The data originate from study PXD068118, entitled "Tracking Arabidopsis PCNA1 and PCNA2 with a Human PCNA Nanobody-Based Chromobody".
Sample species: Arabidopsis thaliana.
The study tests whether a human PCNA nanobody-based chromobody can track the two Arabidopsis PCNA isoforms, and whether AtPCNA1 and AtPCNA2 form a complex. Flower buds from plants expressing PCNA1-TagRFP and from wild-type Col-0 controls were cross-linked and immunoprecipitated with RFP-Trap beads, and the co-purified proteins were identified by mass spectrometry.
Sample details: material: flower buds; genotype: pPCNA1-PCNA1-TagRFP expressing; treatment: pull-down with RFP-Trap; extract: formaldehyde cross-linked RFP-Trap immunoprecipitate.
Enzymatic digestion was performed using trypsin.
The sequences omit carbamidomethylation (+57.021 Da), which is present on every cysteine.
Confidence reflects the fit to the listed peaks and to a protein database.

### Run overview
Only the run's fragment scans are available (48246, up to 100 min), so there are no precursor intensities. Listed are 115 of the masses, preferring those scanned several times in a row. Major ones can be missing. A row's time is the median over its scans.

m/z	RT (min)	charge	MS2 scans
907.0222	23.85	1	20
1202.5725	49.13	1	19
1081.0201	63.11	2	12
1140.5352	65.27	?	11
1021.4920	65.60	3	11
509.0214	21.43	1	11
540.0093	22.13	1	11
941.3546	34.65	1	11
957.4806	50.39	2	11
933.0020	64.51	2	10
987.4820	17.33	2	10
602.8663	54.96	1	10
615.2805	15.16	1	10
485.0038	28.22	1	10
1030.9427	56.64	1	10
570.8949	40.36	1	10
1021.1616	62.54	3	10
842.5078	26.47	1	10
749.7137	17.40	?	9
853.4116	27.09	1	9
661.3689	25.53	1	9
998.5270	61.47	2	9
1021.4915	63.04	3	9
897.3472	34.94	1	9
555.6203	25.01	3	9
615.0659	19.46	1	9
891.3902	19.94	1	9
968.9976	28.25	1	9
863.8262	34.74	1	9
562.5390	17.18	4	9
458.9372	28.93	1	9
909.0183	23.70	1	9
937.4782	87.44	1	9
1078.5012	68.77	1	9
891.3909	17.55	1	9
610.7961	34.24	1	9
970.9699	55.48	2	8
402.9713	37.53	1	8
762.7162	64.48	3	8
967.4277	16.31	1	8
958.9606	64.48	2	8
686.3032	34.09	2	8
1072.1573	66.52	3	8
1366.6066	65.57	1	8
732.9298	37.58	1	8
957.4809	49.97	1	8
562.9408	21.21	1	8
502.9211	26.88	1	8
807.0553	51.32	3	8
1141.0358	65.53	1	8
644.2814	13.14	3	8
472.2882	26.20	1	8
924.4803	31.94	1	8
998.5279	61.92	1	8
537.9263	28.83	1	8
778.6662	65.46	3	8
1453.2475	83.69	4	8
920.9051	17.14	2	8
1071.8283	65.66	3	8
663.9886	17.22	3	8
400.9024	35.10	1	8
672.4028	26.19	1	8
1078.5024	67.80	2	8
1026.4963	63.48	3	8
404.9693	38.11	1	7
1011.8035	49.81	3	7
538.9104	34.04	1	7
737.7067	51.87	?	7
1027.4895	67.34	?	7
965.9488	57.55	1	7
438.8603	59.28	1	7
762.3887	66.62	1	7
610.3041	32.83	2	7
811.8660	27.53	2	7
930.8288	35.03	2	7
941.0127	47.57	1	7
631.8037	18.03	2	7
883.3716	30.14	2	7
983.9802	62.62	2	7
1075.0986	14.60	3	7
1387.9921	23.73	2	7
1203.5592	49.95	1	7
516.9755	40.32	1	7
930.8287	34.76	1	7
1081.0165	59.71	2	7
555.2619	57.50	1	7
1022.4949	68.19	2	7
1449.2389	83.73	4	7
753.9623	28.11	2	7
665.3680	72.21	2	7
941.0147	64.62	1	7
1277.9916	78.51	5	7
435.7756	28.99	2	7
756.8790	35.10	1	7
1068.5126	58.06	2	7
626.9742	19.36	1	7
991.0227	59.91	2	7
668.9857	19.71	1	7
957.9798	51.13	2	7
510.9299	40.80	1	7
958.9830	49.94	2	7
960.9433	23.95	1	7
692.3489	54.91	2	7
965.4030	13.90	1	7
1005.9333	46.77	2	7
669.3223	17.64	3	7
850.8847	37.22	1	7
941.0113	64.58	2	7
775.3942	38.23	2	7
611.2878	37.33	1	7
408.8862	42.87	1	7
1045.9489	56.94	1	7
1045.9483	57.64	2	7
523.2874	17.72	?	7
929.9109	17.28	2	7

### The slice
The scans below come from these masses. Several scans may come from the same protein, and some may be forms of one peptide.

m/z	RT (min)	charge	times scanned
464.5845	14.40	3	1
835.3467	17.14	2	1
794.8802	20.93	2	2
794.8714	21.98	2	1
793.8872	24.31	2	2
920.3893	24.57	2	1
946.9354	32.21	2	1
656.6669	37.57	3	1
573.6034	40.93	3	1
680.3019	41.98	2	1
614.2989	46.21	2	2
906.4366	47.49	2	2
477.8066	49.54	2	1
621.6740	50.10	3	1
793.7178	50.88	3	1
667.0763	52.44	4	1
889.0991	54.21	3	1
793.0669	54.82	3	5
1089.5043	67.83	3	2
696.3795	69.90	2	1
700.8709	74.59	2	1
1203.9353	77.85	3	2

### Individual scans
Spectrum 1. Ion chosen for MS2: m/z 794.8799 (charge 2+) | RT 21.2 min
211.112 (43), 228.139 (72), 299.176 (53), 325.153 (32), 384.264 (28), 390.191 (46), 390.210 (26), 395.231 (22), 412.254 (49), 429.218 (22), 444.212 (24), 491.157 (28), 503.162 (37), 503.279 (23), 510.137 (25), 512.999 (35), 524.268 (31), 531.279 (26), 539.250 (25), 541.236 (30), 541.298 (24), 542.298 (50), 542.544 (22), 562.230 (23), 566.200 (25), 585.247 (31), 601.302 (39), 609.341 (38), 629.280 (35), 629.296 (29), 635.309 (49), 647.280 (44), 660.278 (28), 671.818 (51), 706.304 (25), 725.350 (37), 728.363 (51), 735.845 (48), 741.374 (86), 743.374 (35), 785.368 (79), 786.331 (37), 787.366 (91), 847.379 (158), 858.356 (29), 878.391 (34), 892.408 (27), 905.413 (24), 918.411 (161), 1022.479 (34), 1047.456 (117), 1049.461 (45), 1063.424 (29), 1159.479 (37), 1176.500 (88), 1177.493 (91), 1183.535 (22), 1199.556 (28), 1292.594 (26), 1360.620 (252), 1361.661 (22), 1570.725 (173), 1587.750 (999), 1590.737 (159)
Call: VQALEEAN[+0.9840]NDLENK picked at isotope +1 (good, 90%)
Source protein: Keratin, type I cytoskeletal 9 (KRT9, P35527, Homo sapiens) (or a close relative), a common contaminant
Fragment matches: 1587.750 [precursor], 1360.620 [y12], 918.411 [y8], 847.379 [y7], 1047.456 [y9], 1177.493 [y10 13C], 1176.500 [y10], 741.374 [b7], 785.368 [precursor-H2O++], 299.176 [b3], 671.818 [y12-H2O++], 542.298 [b5 13C], 412.254 [b4], 735.845 [y13-H2O++], 390.191 [y3], 1159.479 [y10-NH3], 524.268 [b5-NH3], 541.298 [b5], 503.279 [y4], 395.231 [b4-NH3]

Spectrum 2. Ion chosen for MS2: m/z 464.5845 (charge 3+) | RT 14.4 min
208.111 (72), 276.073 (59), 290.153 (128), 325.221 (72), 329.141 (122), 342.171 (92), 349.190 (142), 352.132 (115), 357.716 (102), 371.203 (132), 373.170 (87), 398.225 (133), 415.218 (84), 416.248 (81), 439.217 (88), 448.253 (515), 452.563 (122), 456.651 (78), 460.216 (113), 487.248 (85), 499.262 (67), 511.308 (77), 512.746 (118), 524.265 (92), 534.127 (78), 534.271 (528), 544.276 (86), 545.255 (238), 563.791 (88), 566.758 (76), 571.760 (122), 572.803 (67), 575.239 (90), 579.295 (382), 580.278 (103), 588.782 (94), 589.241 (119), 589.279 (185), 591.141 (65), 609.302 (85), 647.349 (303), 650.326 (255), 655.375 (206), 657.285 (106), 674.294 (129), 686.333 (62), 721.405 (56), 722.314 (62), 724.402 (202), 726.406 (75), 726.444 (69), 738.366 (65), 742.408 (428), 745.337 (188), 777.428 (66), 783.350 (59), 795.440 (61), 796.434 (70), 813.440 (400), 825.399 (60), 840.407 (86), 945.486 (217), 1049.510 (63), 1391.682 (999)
Call: KIQPTSSAMVSSR (good, 90%)
Source protein: Coatomer subunit beta-1 (At4g31480, Q9SV21) (or a close relative)
Fragment matches: 448.253 [y4], 742.408 [b7], 813.440 [b8], 579.295 [y5], 650.326 [y6], 655.375 [b6], 724.402 [b7-H2O], 398.225 [b8-H2O++], 290.153 [y5++], 373.170 [int. PTSS], 609.302 [b12++], 796.434 [b8-NH3], 795.440 [b8-H2O]

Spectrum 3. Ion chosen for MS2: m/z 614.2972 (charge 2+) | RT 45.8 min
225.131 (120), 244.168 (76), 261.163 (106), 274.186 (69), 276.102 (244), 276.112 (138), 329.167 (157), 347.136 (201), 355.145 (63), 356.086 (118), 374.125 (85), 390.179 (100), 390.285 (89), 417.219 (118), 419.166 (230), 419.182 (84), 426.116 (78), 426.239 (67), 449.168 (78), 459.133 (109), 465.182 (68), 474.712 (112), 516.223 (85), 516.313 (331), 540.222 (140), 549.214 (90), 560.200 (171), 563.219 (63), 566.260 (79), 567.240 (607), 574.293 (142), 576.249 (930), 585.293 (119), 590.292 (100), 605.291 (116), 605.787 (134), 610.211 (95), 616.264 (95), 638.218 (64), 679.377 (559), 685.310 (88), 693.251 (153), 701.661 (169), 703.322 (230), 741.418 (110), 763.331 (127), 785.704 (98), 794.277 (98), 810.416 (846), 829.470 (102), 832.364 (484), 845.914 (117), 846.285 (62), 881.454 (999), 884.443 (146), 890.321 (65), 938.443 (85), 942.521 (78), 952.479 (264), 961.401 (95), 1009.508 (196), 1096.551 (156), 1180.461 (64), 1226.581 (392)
Call: M[+15.9949]AGAAMYELVR (firm, 99%)
Source protein: V-type proton ATPase catalytic subunit A (VHA-A, O23654)
Fragment matches: 881.454 [y7], 810.416 [y6], 679.377 [y5], 516.313 [y4], 952.479 [y8], 276.102 [b3], 347.136 [b4], 1009.508 [y9], 605.787 [precursor-NH3++], 605.291 [precursor-H2O++], 549.214 [b6], 274.186 [y2]

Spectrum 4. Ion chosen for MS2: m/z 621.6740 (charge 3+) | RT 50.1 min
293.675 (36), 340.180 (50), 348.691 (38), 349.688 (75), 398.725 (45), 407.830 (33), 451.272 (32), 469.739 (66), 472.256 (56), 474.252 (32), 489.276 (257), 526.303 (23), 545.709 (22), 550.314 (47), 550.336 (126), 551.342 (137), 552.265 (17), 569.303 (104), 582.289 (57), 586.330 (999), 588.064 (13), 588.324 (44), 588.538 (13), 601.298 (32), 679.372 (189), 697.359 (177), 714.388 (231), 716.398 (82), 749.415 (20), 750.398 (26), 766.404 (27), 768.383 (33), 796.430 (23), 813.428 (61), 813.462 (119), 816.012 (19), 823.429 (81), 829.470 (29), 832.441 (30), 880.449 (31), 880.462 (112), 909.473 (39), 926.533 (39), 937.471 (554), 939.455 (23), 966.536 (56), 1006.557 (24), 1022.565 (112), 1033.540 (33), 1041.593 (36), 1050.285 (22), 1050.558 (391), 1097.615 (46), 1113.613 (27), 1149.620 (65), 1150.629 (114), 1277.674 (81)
Call: no peptide assigned

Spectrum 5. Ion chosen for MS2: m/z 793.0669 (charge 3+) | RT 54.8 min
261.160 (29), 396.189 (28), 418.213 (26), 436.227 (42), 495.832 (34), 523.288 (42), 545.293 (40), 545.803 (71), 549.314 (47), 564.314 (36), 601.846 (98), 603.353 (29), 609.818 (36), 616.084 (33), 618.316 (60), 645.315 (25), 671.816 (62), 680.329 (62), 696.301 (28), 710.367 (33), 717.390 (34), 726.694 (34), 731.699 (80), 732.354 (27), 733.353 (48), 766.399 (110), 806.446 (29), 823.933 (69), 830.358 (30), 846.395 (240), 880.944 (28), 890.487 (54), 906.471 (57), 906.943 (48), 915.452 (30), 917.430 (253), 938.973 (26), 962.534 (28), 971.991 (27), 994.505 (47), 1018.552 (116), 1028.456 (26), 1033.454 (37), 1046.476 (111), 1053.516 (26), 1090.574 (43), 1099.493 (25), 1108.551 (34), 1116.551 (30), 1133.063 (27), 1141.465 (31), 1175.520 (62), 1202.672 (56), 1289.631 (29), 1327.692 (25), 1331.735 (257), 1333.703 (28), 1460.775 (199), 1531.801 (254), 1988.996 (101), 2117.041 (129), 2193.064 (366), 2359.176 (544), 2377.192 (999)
Call: LASYLDKVQALEEANNDLENK (firm, 99%)
Source protein: Keratin, type I cytoskeletal 9 (KRT9, P35527, Homo sapiens) (or a close relative), a common contaminant
Fragment matches: 2377.192 [precursor], 2193.064 [y19], 1331.735 [b12], 1531.801 [b14], 917.430 [y8], 846.395 [y7], 1460.775 [b13], 2117.041 [b19], 1018.552 [b9], 1046.476 [y9], 766.399 [b14++], 601.846 [b11++], 731.699 [y19+++], 671.816 [y12-NH3++], 1175.520 [y10], 680.329 [y12++], 618.316 [y5], 1202.672 [b11], 890.487 [b8], 906.943 [y16-NH3++], 994.505 [b18++], 545.293 [b10++], 915.452 [y16++], 261.160 [y2], 732.354 [y6], 971.991 [y17++], 1028.456 [y9-H2O], 1053.516 [y18++], 645.315 [b6-H2O]

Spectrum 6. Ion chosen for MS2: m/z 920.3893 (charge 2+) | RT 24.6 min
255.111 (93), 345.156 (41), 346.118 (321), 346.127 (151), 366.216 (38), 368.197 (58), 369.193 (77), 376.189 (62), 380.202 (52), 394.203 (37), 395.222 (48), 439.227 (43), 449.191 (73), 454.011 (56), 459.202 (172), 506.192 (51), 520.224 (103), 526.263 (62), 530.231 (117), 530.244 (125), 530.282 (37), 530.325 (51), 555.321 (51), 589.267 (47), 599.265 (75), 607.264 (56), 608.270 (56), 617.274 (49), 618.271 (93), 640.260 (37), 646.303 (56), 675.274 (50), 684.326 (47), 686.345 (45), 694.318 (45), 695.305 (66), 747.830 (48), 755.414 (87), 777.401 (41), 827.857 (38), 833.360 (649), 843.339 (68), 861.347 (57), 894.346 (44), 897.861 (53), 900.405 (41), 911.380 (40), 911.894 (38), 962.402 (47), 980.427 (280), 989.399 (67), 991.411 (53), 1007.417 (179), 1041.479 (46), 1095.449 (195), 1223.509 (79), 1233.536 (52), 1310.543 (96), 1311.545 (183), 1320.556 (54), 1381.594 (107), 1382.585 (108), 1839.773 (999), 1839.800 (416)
Call: GQCIASQDFPESACNR (firm, 99%)
Source protein: Subtilisin-like protease SBT1.5 (SBT1.5, Q9LUM3)
Fragment matches: 1839.773 [precursor], 833.360 [y7], 346.118 [b3], 980.427 [y8], 1095.449 [y9], 1007.417 [b9], 459.202 [b4], 530.244 [b5], 1381.594 [y12], 520.224 [y4], 1310.543 [y11], 1223.509 [y10], 599.265 [b6-H2O], 449.191 [y3], 843.339 [b8-NH3], 989.399 [b9-H2O], 607.264 [y5], 1320.556 [b12], 1233.536 [b11], 617.274 [b6], 747.830 [y13++], 962.402 [y8-H2O], 911.380 [precursor-H2O++], 911.894 [precursor-NH3++], 827.857 [y14++]

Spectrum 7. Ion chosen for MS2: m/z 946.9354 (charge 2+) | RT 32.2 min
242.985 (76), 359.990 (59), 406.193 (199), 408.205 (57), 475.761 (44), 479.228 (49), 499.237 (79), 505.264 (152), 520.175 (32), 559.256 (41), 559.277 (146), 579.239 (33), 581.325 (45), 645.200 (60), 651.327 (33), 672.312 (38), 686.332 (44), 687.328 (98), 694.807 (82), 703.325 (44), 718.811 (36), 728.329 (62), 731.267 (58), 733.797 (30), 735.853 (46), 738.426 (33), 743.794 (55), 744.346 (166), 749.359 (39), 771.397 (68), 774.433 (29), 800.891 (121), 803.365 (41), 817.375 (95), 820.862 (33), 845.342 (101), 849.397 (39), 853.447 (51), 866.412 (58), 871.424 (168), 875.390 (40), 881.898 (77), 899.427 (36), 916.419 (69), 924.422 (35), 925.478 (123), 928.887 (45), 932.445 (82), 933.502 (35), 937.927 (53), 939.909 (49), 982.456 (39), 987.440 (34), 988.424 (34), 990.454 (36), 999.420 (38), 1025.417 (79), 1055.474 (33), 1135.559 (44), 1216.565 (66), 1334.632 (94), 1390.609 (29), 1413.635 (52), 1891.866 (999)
Call: YEIVN[+0.9840]GATEVEGAPEDAK (tentative, 50%) / anything else (tentative, 50%)
Source protein: Nucleosome assembly protein 1;3 (NAP1;3, Q94K07), if the peptide is right
Fragment matches: 406.193 [b3], 744.346 [y15++], 505.264 [b4], 559.277 [y5], 800.891 [y16++], 687.328 [y7], 1334.632 [b13], 694.807 [y14++], 1216.565 [y12], 937.927 [precursor-H2O++], 1413.635 [b14-H2O], 849.397 [b8]

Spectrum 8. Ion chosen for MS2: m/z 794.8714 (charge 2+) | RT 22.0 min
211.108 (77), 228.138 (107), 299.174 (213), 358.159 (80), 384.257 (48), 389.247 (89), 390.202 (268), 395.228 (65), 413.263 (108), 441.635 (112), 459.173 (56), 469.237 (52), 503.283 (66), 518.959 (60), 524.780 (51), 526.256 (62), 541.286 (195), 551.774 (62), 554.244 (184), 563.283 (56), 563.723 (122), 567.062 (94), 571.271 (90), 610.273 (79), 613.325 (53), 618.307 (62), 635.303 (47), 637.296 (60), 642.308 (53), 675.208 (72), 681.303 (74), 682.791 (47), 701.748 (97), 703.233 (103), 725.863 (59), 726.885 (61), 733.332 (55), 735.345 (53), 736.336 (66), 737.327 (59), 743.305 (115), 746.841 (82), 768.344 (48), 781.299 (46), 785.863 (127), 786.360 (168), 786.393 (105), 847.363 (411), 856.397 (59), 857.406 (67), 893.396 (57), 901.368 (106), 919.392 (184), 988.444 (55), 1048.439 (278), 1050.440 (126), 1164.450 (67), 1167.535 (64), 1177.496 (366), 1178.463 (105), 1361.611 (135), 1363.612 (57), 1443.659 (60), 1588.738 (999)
Call: VQALEEAN[+0.9840]N[+0.9840]DLENK (good, 95%)
Source protein: Keratin, type I cytoskeletal 9 (KRT9, P35527, Homo sapiens) (or a close relative), a common contaminant
Fragment matches: 1588.738 [precursor], 1177.496 [y10], 1048.439 [y9], 390.202 [y3], 299.174 [b3], 919.392 [y8], 786.360 [precursor-NH3++], 1361.611 [y12], 785.863 [precursor-H2O++], 228.138 [b2], 358.159 [int. DLE], 211.108 [b2-NH3], 681.303 [y12++], 736.336 [y13-H2O++], 503.283 [y4], 395.228 [b4-NH3], 618.307 [y5], 856.397 [b8], 459.173 [int. N[+0.9840]N[+0.9840]DL], 733.332 [y6]

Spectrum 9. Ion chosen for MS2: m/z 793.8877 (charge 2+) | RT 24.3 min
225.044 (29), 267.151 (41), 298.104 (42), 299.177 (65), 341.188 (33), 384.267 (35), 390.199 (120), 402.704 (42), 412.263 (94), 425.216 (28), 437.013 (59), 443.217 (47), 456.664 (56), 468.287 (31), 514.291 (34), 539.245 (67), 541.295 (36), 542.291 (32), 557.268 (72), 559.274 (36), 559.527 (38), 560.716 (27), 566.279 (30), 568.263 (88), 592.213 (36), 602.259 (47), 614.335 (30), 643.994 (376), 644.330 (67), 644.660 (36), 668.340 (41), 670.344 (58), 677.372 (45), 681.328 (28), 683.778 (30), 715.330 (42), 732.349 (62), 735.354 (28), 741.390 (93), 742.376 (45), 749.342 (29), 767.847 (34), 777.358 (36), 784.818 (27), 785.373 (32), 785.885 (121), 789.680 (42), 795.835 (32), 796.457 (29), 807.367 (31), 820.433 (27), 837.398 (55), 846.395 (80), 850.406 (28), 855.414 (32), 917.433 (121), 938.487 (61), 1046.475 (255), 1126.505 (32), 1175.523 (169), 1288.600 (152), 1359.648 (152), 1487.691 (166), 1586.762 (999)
Against scan 8, this peptide measures about 1.97 Da lighter. The peaks in common include scan 8's b3 and y3. Moved by the same mass: that scan's y8 to 917.433, y9 to 1046.475, y10 to 1175.523, y12 to 1359.648.
Call: VQALEEANNDLENK (firm, 99%)
Source protein: Keratin, type I cytoskeletal 9 (KRT9, P35527, Homo sapiens) (or a close relative), a common contaminant
Fragment matches: 1586.762 [precursor], 1046.475 [y9], 1175.523 [y10], 1487.691 [y13], 1288.600 [y11], 1359.648 [y12], 917.433 [y8], 390.199 [y3], 412.263 [b4], 741.390 [b7], 846.395 [y7], 299.177 [b3], 732.349 [y6], 670.344 [b6], 837.398 [b8-H2O], 443.217 [int. ALEE], 715.330 [y6-NH3], 541.295 [b5], 785.373 [precursor-NH3++], 855.414 [b8], 735.354 [y13-H2O++]

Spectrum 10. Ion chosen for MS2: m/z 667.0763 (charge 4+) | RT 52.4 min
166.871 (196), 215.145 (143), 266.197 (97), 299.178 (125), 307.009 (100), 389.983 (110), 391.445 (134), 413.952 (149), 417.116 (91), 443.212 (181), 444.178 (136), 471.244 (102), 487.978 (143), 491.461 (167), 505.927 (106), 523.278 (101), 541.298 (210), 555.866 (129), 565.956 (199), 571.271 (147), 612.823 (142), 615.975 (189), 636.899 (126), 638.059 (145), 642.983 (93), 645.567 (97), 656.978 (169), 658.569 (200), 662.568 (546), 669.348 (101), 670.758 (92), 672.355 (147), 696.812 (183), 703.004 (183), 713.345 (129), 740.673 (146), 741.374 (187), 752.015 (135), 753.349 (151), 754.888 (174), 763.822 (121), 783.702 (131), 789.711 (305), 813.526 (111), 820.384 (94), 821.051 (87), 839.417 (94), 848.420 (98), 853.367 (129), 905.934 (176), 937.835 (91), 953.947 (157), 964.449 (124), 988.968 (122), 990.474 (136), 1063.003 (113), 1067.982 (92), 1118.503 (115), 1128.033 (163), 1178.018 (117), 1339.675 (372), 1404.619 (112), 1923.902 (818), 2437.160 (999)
Call: no peptide assigned

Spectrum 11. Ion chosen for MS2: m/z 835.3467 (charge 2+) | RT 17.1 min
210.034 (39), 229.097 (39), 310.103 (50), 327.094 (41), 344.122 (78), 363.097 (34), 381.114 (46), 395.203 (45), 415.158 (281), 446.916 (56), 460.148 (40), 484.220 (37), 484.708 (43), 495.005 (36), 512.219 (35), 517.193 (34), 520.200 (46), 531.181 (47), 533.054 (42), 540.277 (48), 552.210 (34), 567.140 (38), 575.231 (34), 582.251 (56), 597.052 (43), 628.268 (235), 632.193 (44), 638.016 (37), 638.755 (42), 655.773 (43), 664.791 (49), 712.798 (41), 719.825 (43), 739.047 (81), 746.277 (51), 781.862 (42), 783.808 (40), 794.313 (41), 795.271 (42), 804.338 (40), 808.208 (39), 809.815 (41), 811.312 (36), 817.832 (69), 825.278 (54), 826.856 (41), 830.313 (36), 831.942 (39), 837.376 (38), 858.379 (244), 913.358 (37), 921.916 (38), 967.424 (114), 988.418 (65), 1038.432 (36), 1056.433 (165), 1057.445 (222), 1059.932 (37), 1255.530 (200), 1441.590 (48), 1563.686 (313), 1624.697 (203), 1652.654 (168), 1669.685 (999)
Call: NNDAPGNEN[+0.9840]GFSGGYR (tentative, 55%) / anything else (tentative, 45%)
Source protein: RGG repeats nuclear RNA binding protein C (RGGC, Q9LVT8), if the peptide is right
Fragment matches: 1669.685 [precursor], 415.158 [b4], 858.379 [y8], 628.268 [y12++], 1255.530 [y12], 344.122 [b3], 1441.590 [y14], 395.203 [y3], 327.094 [b3-NH3], 712.798 [y14-NH3++], 794.313 [b8-H2O], 229.097 [b2], 512.219 [b5], 552.210 [b6-NH3]

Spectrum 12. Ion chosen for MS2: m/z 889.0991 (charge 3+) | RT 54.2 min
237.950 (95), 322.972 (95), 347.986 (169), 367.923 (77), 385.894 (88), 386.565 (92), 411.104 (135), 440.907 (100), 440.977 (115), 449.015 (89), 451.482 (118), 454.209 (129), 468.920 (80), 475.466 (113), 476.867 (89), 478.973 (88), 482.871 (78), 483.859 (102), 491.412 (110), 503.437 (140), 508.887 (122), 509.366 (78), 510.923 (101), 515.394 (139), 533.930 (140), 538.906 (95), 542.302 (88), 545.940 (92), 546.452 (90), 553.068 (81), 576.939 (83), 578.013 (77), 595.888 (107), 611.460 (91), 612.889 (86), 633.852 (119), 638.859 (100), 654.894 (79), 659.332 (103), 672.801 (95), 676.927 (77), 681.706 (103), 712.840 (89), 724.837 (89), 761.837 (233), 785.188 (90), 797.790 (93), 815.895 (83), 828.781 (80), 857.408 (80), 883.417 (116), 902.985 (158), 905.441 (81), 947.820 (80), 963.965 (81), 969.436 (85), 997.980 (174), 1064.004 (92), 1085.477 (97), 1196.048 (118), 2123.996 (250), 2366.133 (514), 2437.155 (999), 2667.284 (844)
Call: no peptide assigned

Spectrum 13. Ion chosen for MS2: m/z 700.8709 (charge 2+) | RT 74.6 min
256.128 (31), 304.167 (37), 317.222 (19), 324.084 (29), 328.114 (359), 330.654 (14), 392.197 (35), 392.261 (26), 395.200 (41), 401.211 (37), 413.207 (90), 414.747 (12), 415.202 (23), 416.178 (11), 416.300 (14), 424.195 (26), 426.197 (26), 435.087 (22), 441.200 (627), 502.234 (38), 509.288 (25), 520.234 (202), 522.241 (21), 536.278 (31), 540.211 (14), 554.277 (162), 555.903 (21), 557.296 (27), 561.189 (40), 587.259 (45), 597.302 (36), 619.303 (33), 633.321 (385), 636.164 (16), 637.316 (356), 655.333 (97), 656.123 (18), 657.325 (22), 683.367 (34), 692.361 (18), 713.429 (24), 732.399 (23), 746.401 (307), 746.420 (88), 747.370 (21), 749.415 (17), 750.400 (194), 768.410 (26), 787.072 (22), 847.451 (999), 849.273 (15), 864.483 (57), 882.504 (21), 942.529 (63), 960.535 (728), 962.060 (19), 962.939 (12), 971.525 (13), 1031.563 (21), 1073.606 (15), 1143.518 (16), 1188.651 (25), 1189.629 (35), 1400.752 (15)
Call: [+26.0157]-EGDILTLLESER (good, 90%)
Source protein: Small ribosomal subunit protein eS28z/eS28y (RPS28A, Q9SR73)
Fragment matches: 847.451 [y7], 960.535 [y8], 441.200 [b4], 633.321 [y5], 328.114 [b3], 637.316 [b6-H2O], 746.401 [y6], 520.234 [y4], 750.400 [b7-H2O], 554.277 [b5], 655.333 [b6], 942.529 [y8-H2O], 502.234 [y4-H2O], 304.167 [y2], 536.278 [b5-H2O], 768.410 [b7], 1188.651 [y10], 692.361 [precursor-NH3++], 1073.606 [y9]

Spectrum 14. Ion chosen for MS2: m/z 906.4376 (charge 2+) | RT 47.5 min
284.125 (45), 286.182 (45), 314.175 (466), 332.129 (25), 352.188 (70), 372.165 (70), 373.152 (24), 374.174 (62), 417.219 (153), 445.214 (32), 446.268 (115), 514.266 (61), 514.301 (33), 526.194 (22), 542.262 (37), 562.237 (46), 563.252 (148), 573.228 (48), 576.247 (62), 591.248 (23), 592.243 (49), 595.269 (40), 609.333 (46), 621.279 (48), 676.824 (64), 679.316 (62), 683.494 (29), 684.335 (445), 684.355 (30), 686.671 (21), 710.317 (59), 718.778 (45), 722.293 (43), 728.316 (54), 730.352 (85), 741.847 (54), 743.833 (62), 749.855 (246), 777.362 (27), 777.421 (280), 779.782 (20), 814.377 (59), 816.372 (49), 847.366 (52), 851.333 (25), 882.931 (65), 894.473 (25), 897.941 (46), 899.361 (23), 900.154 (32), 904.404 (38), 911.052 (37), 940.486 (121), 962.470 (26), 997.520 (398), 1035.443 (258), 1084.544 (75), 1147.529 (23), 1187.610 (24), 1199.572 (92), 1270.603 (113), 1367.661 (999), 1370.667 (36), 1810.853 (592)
Call: none found

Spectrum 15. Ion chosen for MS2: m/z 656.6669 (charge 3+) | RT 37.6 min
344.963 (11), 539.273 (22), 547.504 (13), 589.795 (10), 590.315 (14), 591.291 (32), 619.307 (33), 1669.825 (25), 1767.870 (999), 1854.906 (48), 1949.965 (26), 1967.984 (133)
Call: LSPGATNVETGHIVWSDGK (tentative, 60%) / anything else (tentative, 40%)
Source protein: Subtilisin-like protease SBT1.5 (SBT1.5, Q9LUM3), if the peptide is right
Fragment matches: 1767.870 [y17], 1967.984 [precursor], 1854.906 [y18]

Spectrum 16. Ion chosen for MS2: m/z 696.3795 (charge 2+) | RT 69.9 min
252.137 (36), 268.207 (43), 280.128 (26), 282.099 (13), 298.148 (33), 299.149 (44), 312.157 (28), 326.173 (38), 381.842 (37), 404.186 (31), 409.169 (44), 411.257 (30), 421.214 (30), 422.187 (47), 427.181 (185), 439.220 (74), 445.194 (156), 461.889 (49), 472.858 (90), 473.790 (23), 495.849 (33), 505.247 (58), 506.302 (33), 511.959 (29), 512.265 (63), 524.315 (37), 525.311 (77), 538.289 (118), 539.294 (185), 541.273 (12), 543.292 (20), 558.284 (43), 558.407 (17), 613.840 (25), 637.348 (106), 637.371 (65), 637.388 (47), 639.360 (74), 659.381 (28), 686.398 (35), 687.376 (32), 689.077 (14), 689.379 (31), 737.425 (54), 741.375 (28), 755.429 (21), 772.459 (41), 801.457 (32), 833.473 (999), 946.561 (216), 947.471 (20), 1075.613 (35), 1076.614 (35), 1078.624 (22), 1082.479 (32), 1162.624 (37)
Call: unassigned

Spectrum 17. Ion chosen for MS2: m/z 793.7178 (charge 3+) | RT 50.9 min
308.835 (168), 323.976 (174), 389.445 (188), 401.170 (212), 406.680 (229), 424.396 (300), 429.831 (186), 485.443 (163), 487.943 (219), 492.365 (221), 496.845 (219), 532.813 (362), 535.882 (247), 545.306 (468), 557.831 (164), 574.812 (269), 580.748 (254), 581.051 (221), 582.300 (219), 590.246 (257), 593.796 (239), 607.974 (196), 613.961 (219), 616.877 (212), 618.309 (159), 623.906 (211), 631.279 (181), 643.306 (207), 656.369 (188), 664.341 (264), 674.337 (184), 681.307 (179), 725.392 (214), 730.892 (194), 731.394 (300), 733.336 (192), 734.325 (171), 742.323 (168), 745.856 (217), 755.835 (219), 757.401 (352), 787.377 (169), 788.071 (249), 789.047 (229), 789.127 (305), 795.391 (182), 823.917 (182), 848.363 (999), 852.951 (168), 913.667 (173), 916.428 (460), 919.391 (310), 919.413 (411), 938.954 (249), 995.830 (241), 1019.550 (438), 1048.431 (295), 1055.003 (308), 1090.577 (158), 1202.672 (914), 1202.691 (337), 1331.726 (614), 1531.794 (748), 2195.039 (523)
Relative to scan 5, the neutral mass is about 1.95 Da heavier. Recurring here: that scan's b10++, b11, b12, b14 and y5. Moved by the same mass, divided by the ion's charge: scan 5's y7 to 848.363, y8 to 919.391, y9 to 1048.431, y12++ to 681.307, y16++ to 916.428.
Call: LASYLDKVQALEEAN[+0.9840]N[+0.9840]DLENK (good, 90%)
Source protein: Keratin, type I cytoskeletal 9 (KRT9, P35527, Homo sapiens) (or a close relative), a common contaminant
Fragment matches: 848.363 [y7], 1202.672 [b11], 1531.794 [b14], 1331.726 [b12], 2195.039 [y19], 545.306 [b10++], 916.428 [y16++], 757.401 [b14-H2O++], 919.391 [y8], 731.394 [b13++ 13C], 1048.431 [y9], 938.954 [b17++], 730.892 [b13++], 733.336 [y6], 823.917 [b15++], 681.307 [y12++], 618.309 [y5]

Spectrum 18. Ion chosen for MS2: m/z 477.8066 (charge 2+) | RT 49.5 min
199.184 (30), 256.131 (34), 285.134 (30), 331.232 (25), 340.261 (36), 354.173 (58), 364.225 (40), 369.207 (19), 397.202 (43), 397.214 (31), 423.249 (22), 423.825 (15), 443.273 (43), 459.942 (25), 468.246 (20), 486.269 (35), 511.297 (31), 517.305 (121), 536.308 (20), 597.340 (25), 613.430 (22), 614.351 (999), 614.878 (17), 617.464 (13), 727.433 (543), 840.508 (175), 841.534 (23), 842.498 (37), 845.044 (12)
Call: LLLLQPEK picked at isotope +1 (speculative, 25%) / anything else (fair, 75%)
Source protein: Agamous-like MADS-box protein AGL53 (AGL53, Q7X9N2) (or a close relative), if the peptide is right
Fragment matches: 614.351 [y5], 727.433 [y6], 840.508 [y7], 364.225 [y6++], 340.261 [b3], 199.184 [a2], 468.246 [int. LQPE]

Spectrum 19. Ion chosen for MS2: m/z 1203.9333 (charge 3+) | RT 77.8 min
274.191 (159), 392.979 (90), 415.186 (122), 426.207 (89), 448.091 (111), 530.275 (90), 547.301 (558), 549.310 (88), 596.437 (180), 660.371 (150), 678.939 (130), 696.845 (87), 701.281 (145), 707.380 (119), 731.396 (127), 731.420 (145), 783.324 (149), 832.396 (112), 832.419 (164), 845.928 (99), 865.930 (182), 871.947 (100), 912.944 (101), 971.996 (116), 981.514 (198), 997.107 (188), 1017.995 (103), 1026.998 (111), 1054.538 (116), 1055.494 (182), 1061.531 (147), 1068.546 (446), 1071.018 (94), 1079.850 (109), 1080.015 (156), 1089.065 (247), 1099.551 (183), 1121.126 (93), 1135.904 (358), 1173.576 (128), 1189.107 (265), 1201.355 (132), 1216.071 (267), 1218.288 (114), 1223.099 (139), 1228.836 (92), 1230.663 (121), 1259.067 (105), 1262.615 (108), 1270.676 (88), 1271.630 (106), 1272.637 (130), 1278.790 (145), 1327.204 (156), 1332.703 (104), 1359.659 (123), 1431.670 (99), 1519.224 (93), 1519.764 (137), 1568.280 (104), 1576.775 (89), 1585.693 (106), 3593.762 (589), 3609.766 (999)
Call: ESEGGLFKPTDTLTLTCTVSGFSLSSYTVAWVR (tentative, 60%) / anything else (tentative, 40%)
Fragment matches: 3609.766 [precursor], 1068.546 [y9], 981.514 [y8], 274.191 [y2], 731.420 [y6], 1271.630 [b24++], 871.947 [y16-NH3++], 845.928 [b16++], 1431.670 [b27-NH3++]

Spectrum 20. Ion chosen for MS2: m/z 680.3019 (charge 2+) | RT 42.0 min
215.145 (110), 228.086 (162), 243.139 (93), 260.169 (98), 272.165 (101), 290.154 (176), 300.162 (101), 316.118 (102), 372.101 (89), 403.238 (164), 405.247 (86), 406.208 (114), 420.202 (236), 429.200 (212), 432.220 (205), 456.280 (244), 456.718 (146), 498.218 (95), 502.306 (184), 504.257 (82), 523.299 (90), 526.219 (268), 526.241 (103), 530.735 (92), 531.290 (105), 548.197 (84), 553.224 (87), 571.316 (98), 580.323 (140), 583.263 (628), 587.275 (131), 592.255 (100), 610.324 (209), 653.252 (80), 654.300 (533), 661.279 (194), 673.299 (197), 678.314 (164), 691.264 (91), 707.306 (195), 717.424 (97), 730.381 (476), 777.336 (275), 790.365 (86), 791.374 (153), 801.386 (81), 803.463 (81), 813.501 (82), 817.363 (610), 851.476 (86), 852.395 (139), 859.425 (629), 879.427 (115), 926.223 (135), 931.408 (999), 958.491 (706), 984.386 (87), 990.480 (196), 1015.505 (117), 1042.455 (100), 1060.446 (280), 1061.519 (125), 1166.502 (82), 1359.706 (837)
Call: N[+0.9840]ALENYAYNMR (firm, 98%)
Source protein: Heat shock 70 kDa protein 1 (HSP70-1, P22953) (or a close relative)
Fragment matches: 931.408 [y7], 583.263 [y4], 817.363 [y6], 654.300 [y5], 1060.446 [y8], 777.336 [b7], 526.219 [b5-NH3], 420.202 [y3], 429.200 [b4], 587.275 [y9++], 272.165 [a3], 1042.455 [y8-H2O], 530.735 [y8++]

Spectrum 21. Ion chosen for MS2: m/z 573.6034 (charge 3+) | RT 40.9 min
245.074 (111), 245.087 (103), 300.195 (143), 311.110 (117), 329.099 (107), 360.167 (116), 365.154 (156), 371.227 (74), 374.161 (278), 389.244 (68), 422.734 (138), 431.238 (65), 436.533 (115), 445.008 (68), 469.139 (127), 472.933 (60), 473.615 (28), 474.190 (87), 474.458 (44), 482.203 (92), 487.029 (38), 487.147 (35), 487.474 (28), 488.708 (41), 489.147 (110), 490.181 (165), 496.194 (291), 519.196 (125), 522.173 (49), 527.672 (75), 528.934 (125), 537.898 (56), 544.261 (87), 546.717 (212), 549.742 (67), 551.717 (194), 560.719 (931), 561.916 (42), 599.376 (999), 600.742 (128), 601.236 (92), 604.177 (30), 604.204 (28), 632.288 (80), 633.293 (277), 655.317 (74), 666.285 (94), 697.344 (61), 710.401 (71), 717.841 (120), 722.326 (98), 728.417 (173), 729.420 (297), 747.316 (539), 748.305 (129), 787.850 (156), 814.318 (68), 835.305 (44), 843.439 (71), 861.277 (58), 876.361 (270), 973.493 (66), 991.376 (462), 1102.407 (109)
Call: SYHMIDEDEPLLEK (fair, 65%) / AYHM[+15.9949]IDEDEPLLEK (speculative, 20%) / AYH[+15.9949]MIDEDEPLLEK (speculative, 5%)
Fragment matches (top candidate): 599.376 [y5], 560.719 [b9++], 747.316 [b6], 991.376 [b8], 496.194 [b8++], 374.161 [b6++], 876.361 [b7], 551.717 [b9-H2O++], 728.417 [y6], 365.154 [b6-H2O++], 300.195 [y5++], 519.196 [b4], 360.167 [a3], 489.147 [int. DEDE], 1102.407 [b9-H2O], 722.326 [b12++], 544.261 [y9++], 632.288 [b5], 371.227 [y3-H2O], 710.401 [y6-H2O], 843.439 [y7], 389.244 [y3]

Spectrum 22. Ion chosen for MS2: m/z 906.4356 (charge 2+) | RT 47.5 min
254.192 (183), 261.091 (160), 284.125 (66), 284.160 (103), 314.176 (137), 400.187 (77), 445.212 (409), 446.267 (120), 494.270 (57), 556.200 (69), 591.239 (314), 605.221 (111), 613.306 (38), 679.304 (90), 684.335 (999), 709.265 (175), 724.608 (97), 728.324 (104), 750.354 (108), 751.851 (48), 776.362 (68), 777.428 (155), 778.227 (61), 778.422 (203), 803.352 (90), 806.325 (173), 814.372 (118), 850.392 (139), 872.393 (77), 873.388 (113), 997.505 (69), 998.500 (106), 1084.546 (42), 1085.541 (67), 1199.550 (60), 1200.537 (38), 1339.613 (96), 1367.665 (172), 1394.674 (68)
Call: LAEMPADSGYP[+15.9949]AYLAAR (tentative, 55%) / anything else (tentative, 45%)
Source protein: V-type proton ATPase catalytic subunit A (VHA-A, O23654), if the peptide is right
Fragment matches: 684.335 [y13++], 445.212 [b4], 591.239 [int. PADSGY], 1367.665 [y13], 261.091 [int. EM], 777.428 [y7], 314.176 [b3], 814.372 [y15++], 728.324 [b7], 872.393 [b9], 997.505 [y9], 284.125 [int. PAD], 1199.550 [y11], 1084.546 [y10], 613.306 [b6]

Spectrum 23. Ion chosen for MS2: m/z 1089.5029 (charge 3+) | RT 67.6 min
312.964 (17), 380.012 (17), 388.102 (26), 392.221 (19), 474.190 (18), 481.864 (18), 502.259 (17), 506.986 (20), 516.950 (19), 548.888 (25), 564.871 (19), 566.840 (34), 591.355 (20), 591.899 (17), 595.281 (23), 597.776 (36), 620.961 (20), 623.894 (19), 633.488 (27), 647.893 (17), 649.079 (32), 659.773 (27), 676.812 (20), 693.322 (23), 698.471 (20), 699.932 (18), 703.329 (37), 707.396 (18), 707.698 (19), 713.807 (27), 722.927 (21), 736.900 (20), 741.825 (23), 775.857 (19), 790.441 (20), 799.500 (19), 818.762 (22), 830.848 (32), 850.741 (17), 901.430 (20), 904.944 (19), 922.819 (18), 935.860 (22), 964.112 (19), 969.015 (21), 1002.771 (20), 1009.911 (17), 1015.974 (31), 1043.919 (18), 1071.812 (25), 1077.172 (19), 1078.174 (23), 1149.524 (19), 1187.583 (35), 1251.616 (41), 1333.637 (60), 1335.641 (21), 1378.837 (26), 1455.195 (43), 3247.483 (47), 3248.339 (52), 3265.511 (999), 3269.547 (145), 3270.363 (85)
Call: DIEN[+0.9840]QYETQITQ[+0.9840]IEHEVSSSGQEVQSSAK (speculative, 15%) / DIEN[+0.9840]QYETQ[+0.9840]ITQIEHEVSSSGQEVQSSAK (speculative, 15%) / DIENQ[+0.9840]YETQITQ[+0.9840]IEHEVSSSGQEVQSSAK (speculative, 5%) / DIENQ[+0.9840]YETQ[+0.9840]ITQIEHEVSSSGQEVQSSAK (speculative, 5%) / anything else (tentative, 60%)
Source protein: Keratin, type I cytoskeletal 9 (KRT9, P35527, Homo sapiens) (or a close relative), a common contaminant, if the peptide is right
Fragment matches (top candidate): 1333.637 [y24++], 1455.195 [y26++], 703.329 [y14-NH3++], 597.776 [y12++], 1187.583 [y22++], 901.430 [y17++], 392.221 [y4], 502.259 [y5-H2O]

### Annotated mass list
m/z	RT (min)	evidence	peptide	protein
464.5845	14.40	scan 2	KIQPTSSAMVSSR	At4g31480 (or a close relative)
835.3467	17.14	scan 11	NNDAPGNEN[+0.9840]GFSGGYR (uncertain)	RGGC, if the peptide is right
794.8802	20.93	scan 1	VQALEEAN[+0.9840]NDLENK picked at isotope +1	KRT9 of Homo sapiens (or a close relative), a contaminant
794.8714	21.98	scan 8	VQALEEAN[+0.9840]N[+0.9840]DLENK	KRT9 of Homo sapiens (or a close relative), a contaminant
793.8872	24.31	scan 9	VQALEEANNDLENK	KRT9 of Homo sapiens (or a close relative), a contaminant
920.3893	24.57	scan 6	GQCIASQDFPESACNR	SBT1.5
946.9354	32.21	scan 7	YEIVN[+0.9840]GATEVEGAPEDAK (only a guess)	NAP1;3, if the peptide is right
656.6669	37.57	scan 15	LSPGATNVETGHIVWSDGK (uncertain)	SBT1.5, if the peptide is right
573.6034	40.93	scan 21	SYHMIDEDEPLLEK (uncertain)	-
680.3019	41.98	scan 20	N[+0.9840]ALENYAYNMR	HSP70-1 (or a close relative)
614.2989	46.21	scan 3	M[+15.9949]AGAAMYELVR	VHA-A
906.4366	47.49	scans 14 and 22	LAEMPADSGYP[+15.9949]AYLAAR (uncertain)	VHA-A, if the peptide is right
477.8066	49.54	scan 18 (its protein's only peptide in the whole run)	LLLLQPEK picked at isotope +1 (only a guess)	AGL53 (or a close relative), if the peptide is right (rests on one peptide)
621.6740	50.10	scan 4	unknown	-
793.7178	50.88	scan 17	LASYLDKVQALEEAN[+0.9840]N[+0.9840]DLENK	KRT9 of Homo sapiens (or a close relative), a contaminant
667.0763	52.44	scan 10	unknown	-
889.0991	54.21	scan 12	unknown	-
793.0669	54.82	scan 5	LASYLDKVQALEEANNDLENK	KRT9 of Homo sapiens (or a close relative), a contaminant
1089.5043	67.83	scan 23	DIEN[+0.9840]QYETQITQ[+0.9840]IEHEVSSSGQEVQSSAK (only a guess)	KRT9 of Homo sapiens (or a close relative), a contaminant, if the peptide is right
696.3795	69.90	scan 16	unknown	-
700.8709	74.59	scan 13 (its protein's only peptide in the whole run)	[+26.0157]-EGDILTLLESER	RPS28A (rests on one peptide)
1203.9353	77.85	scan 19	ESEGGLFKPTDTLTLTCTVSGFSLSSYTVAWVR (uncertain)	-

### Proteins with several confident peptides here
- Scans 1, 5, 8, 9 and 17: 2 peptides of Keratin, type I cytoskeletal 9 (KRT9, P35527, Homo sapiens), a common contaminant. These scans cover residues 164-184 of its 623 residues. Scan 23 may belong here too.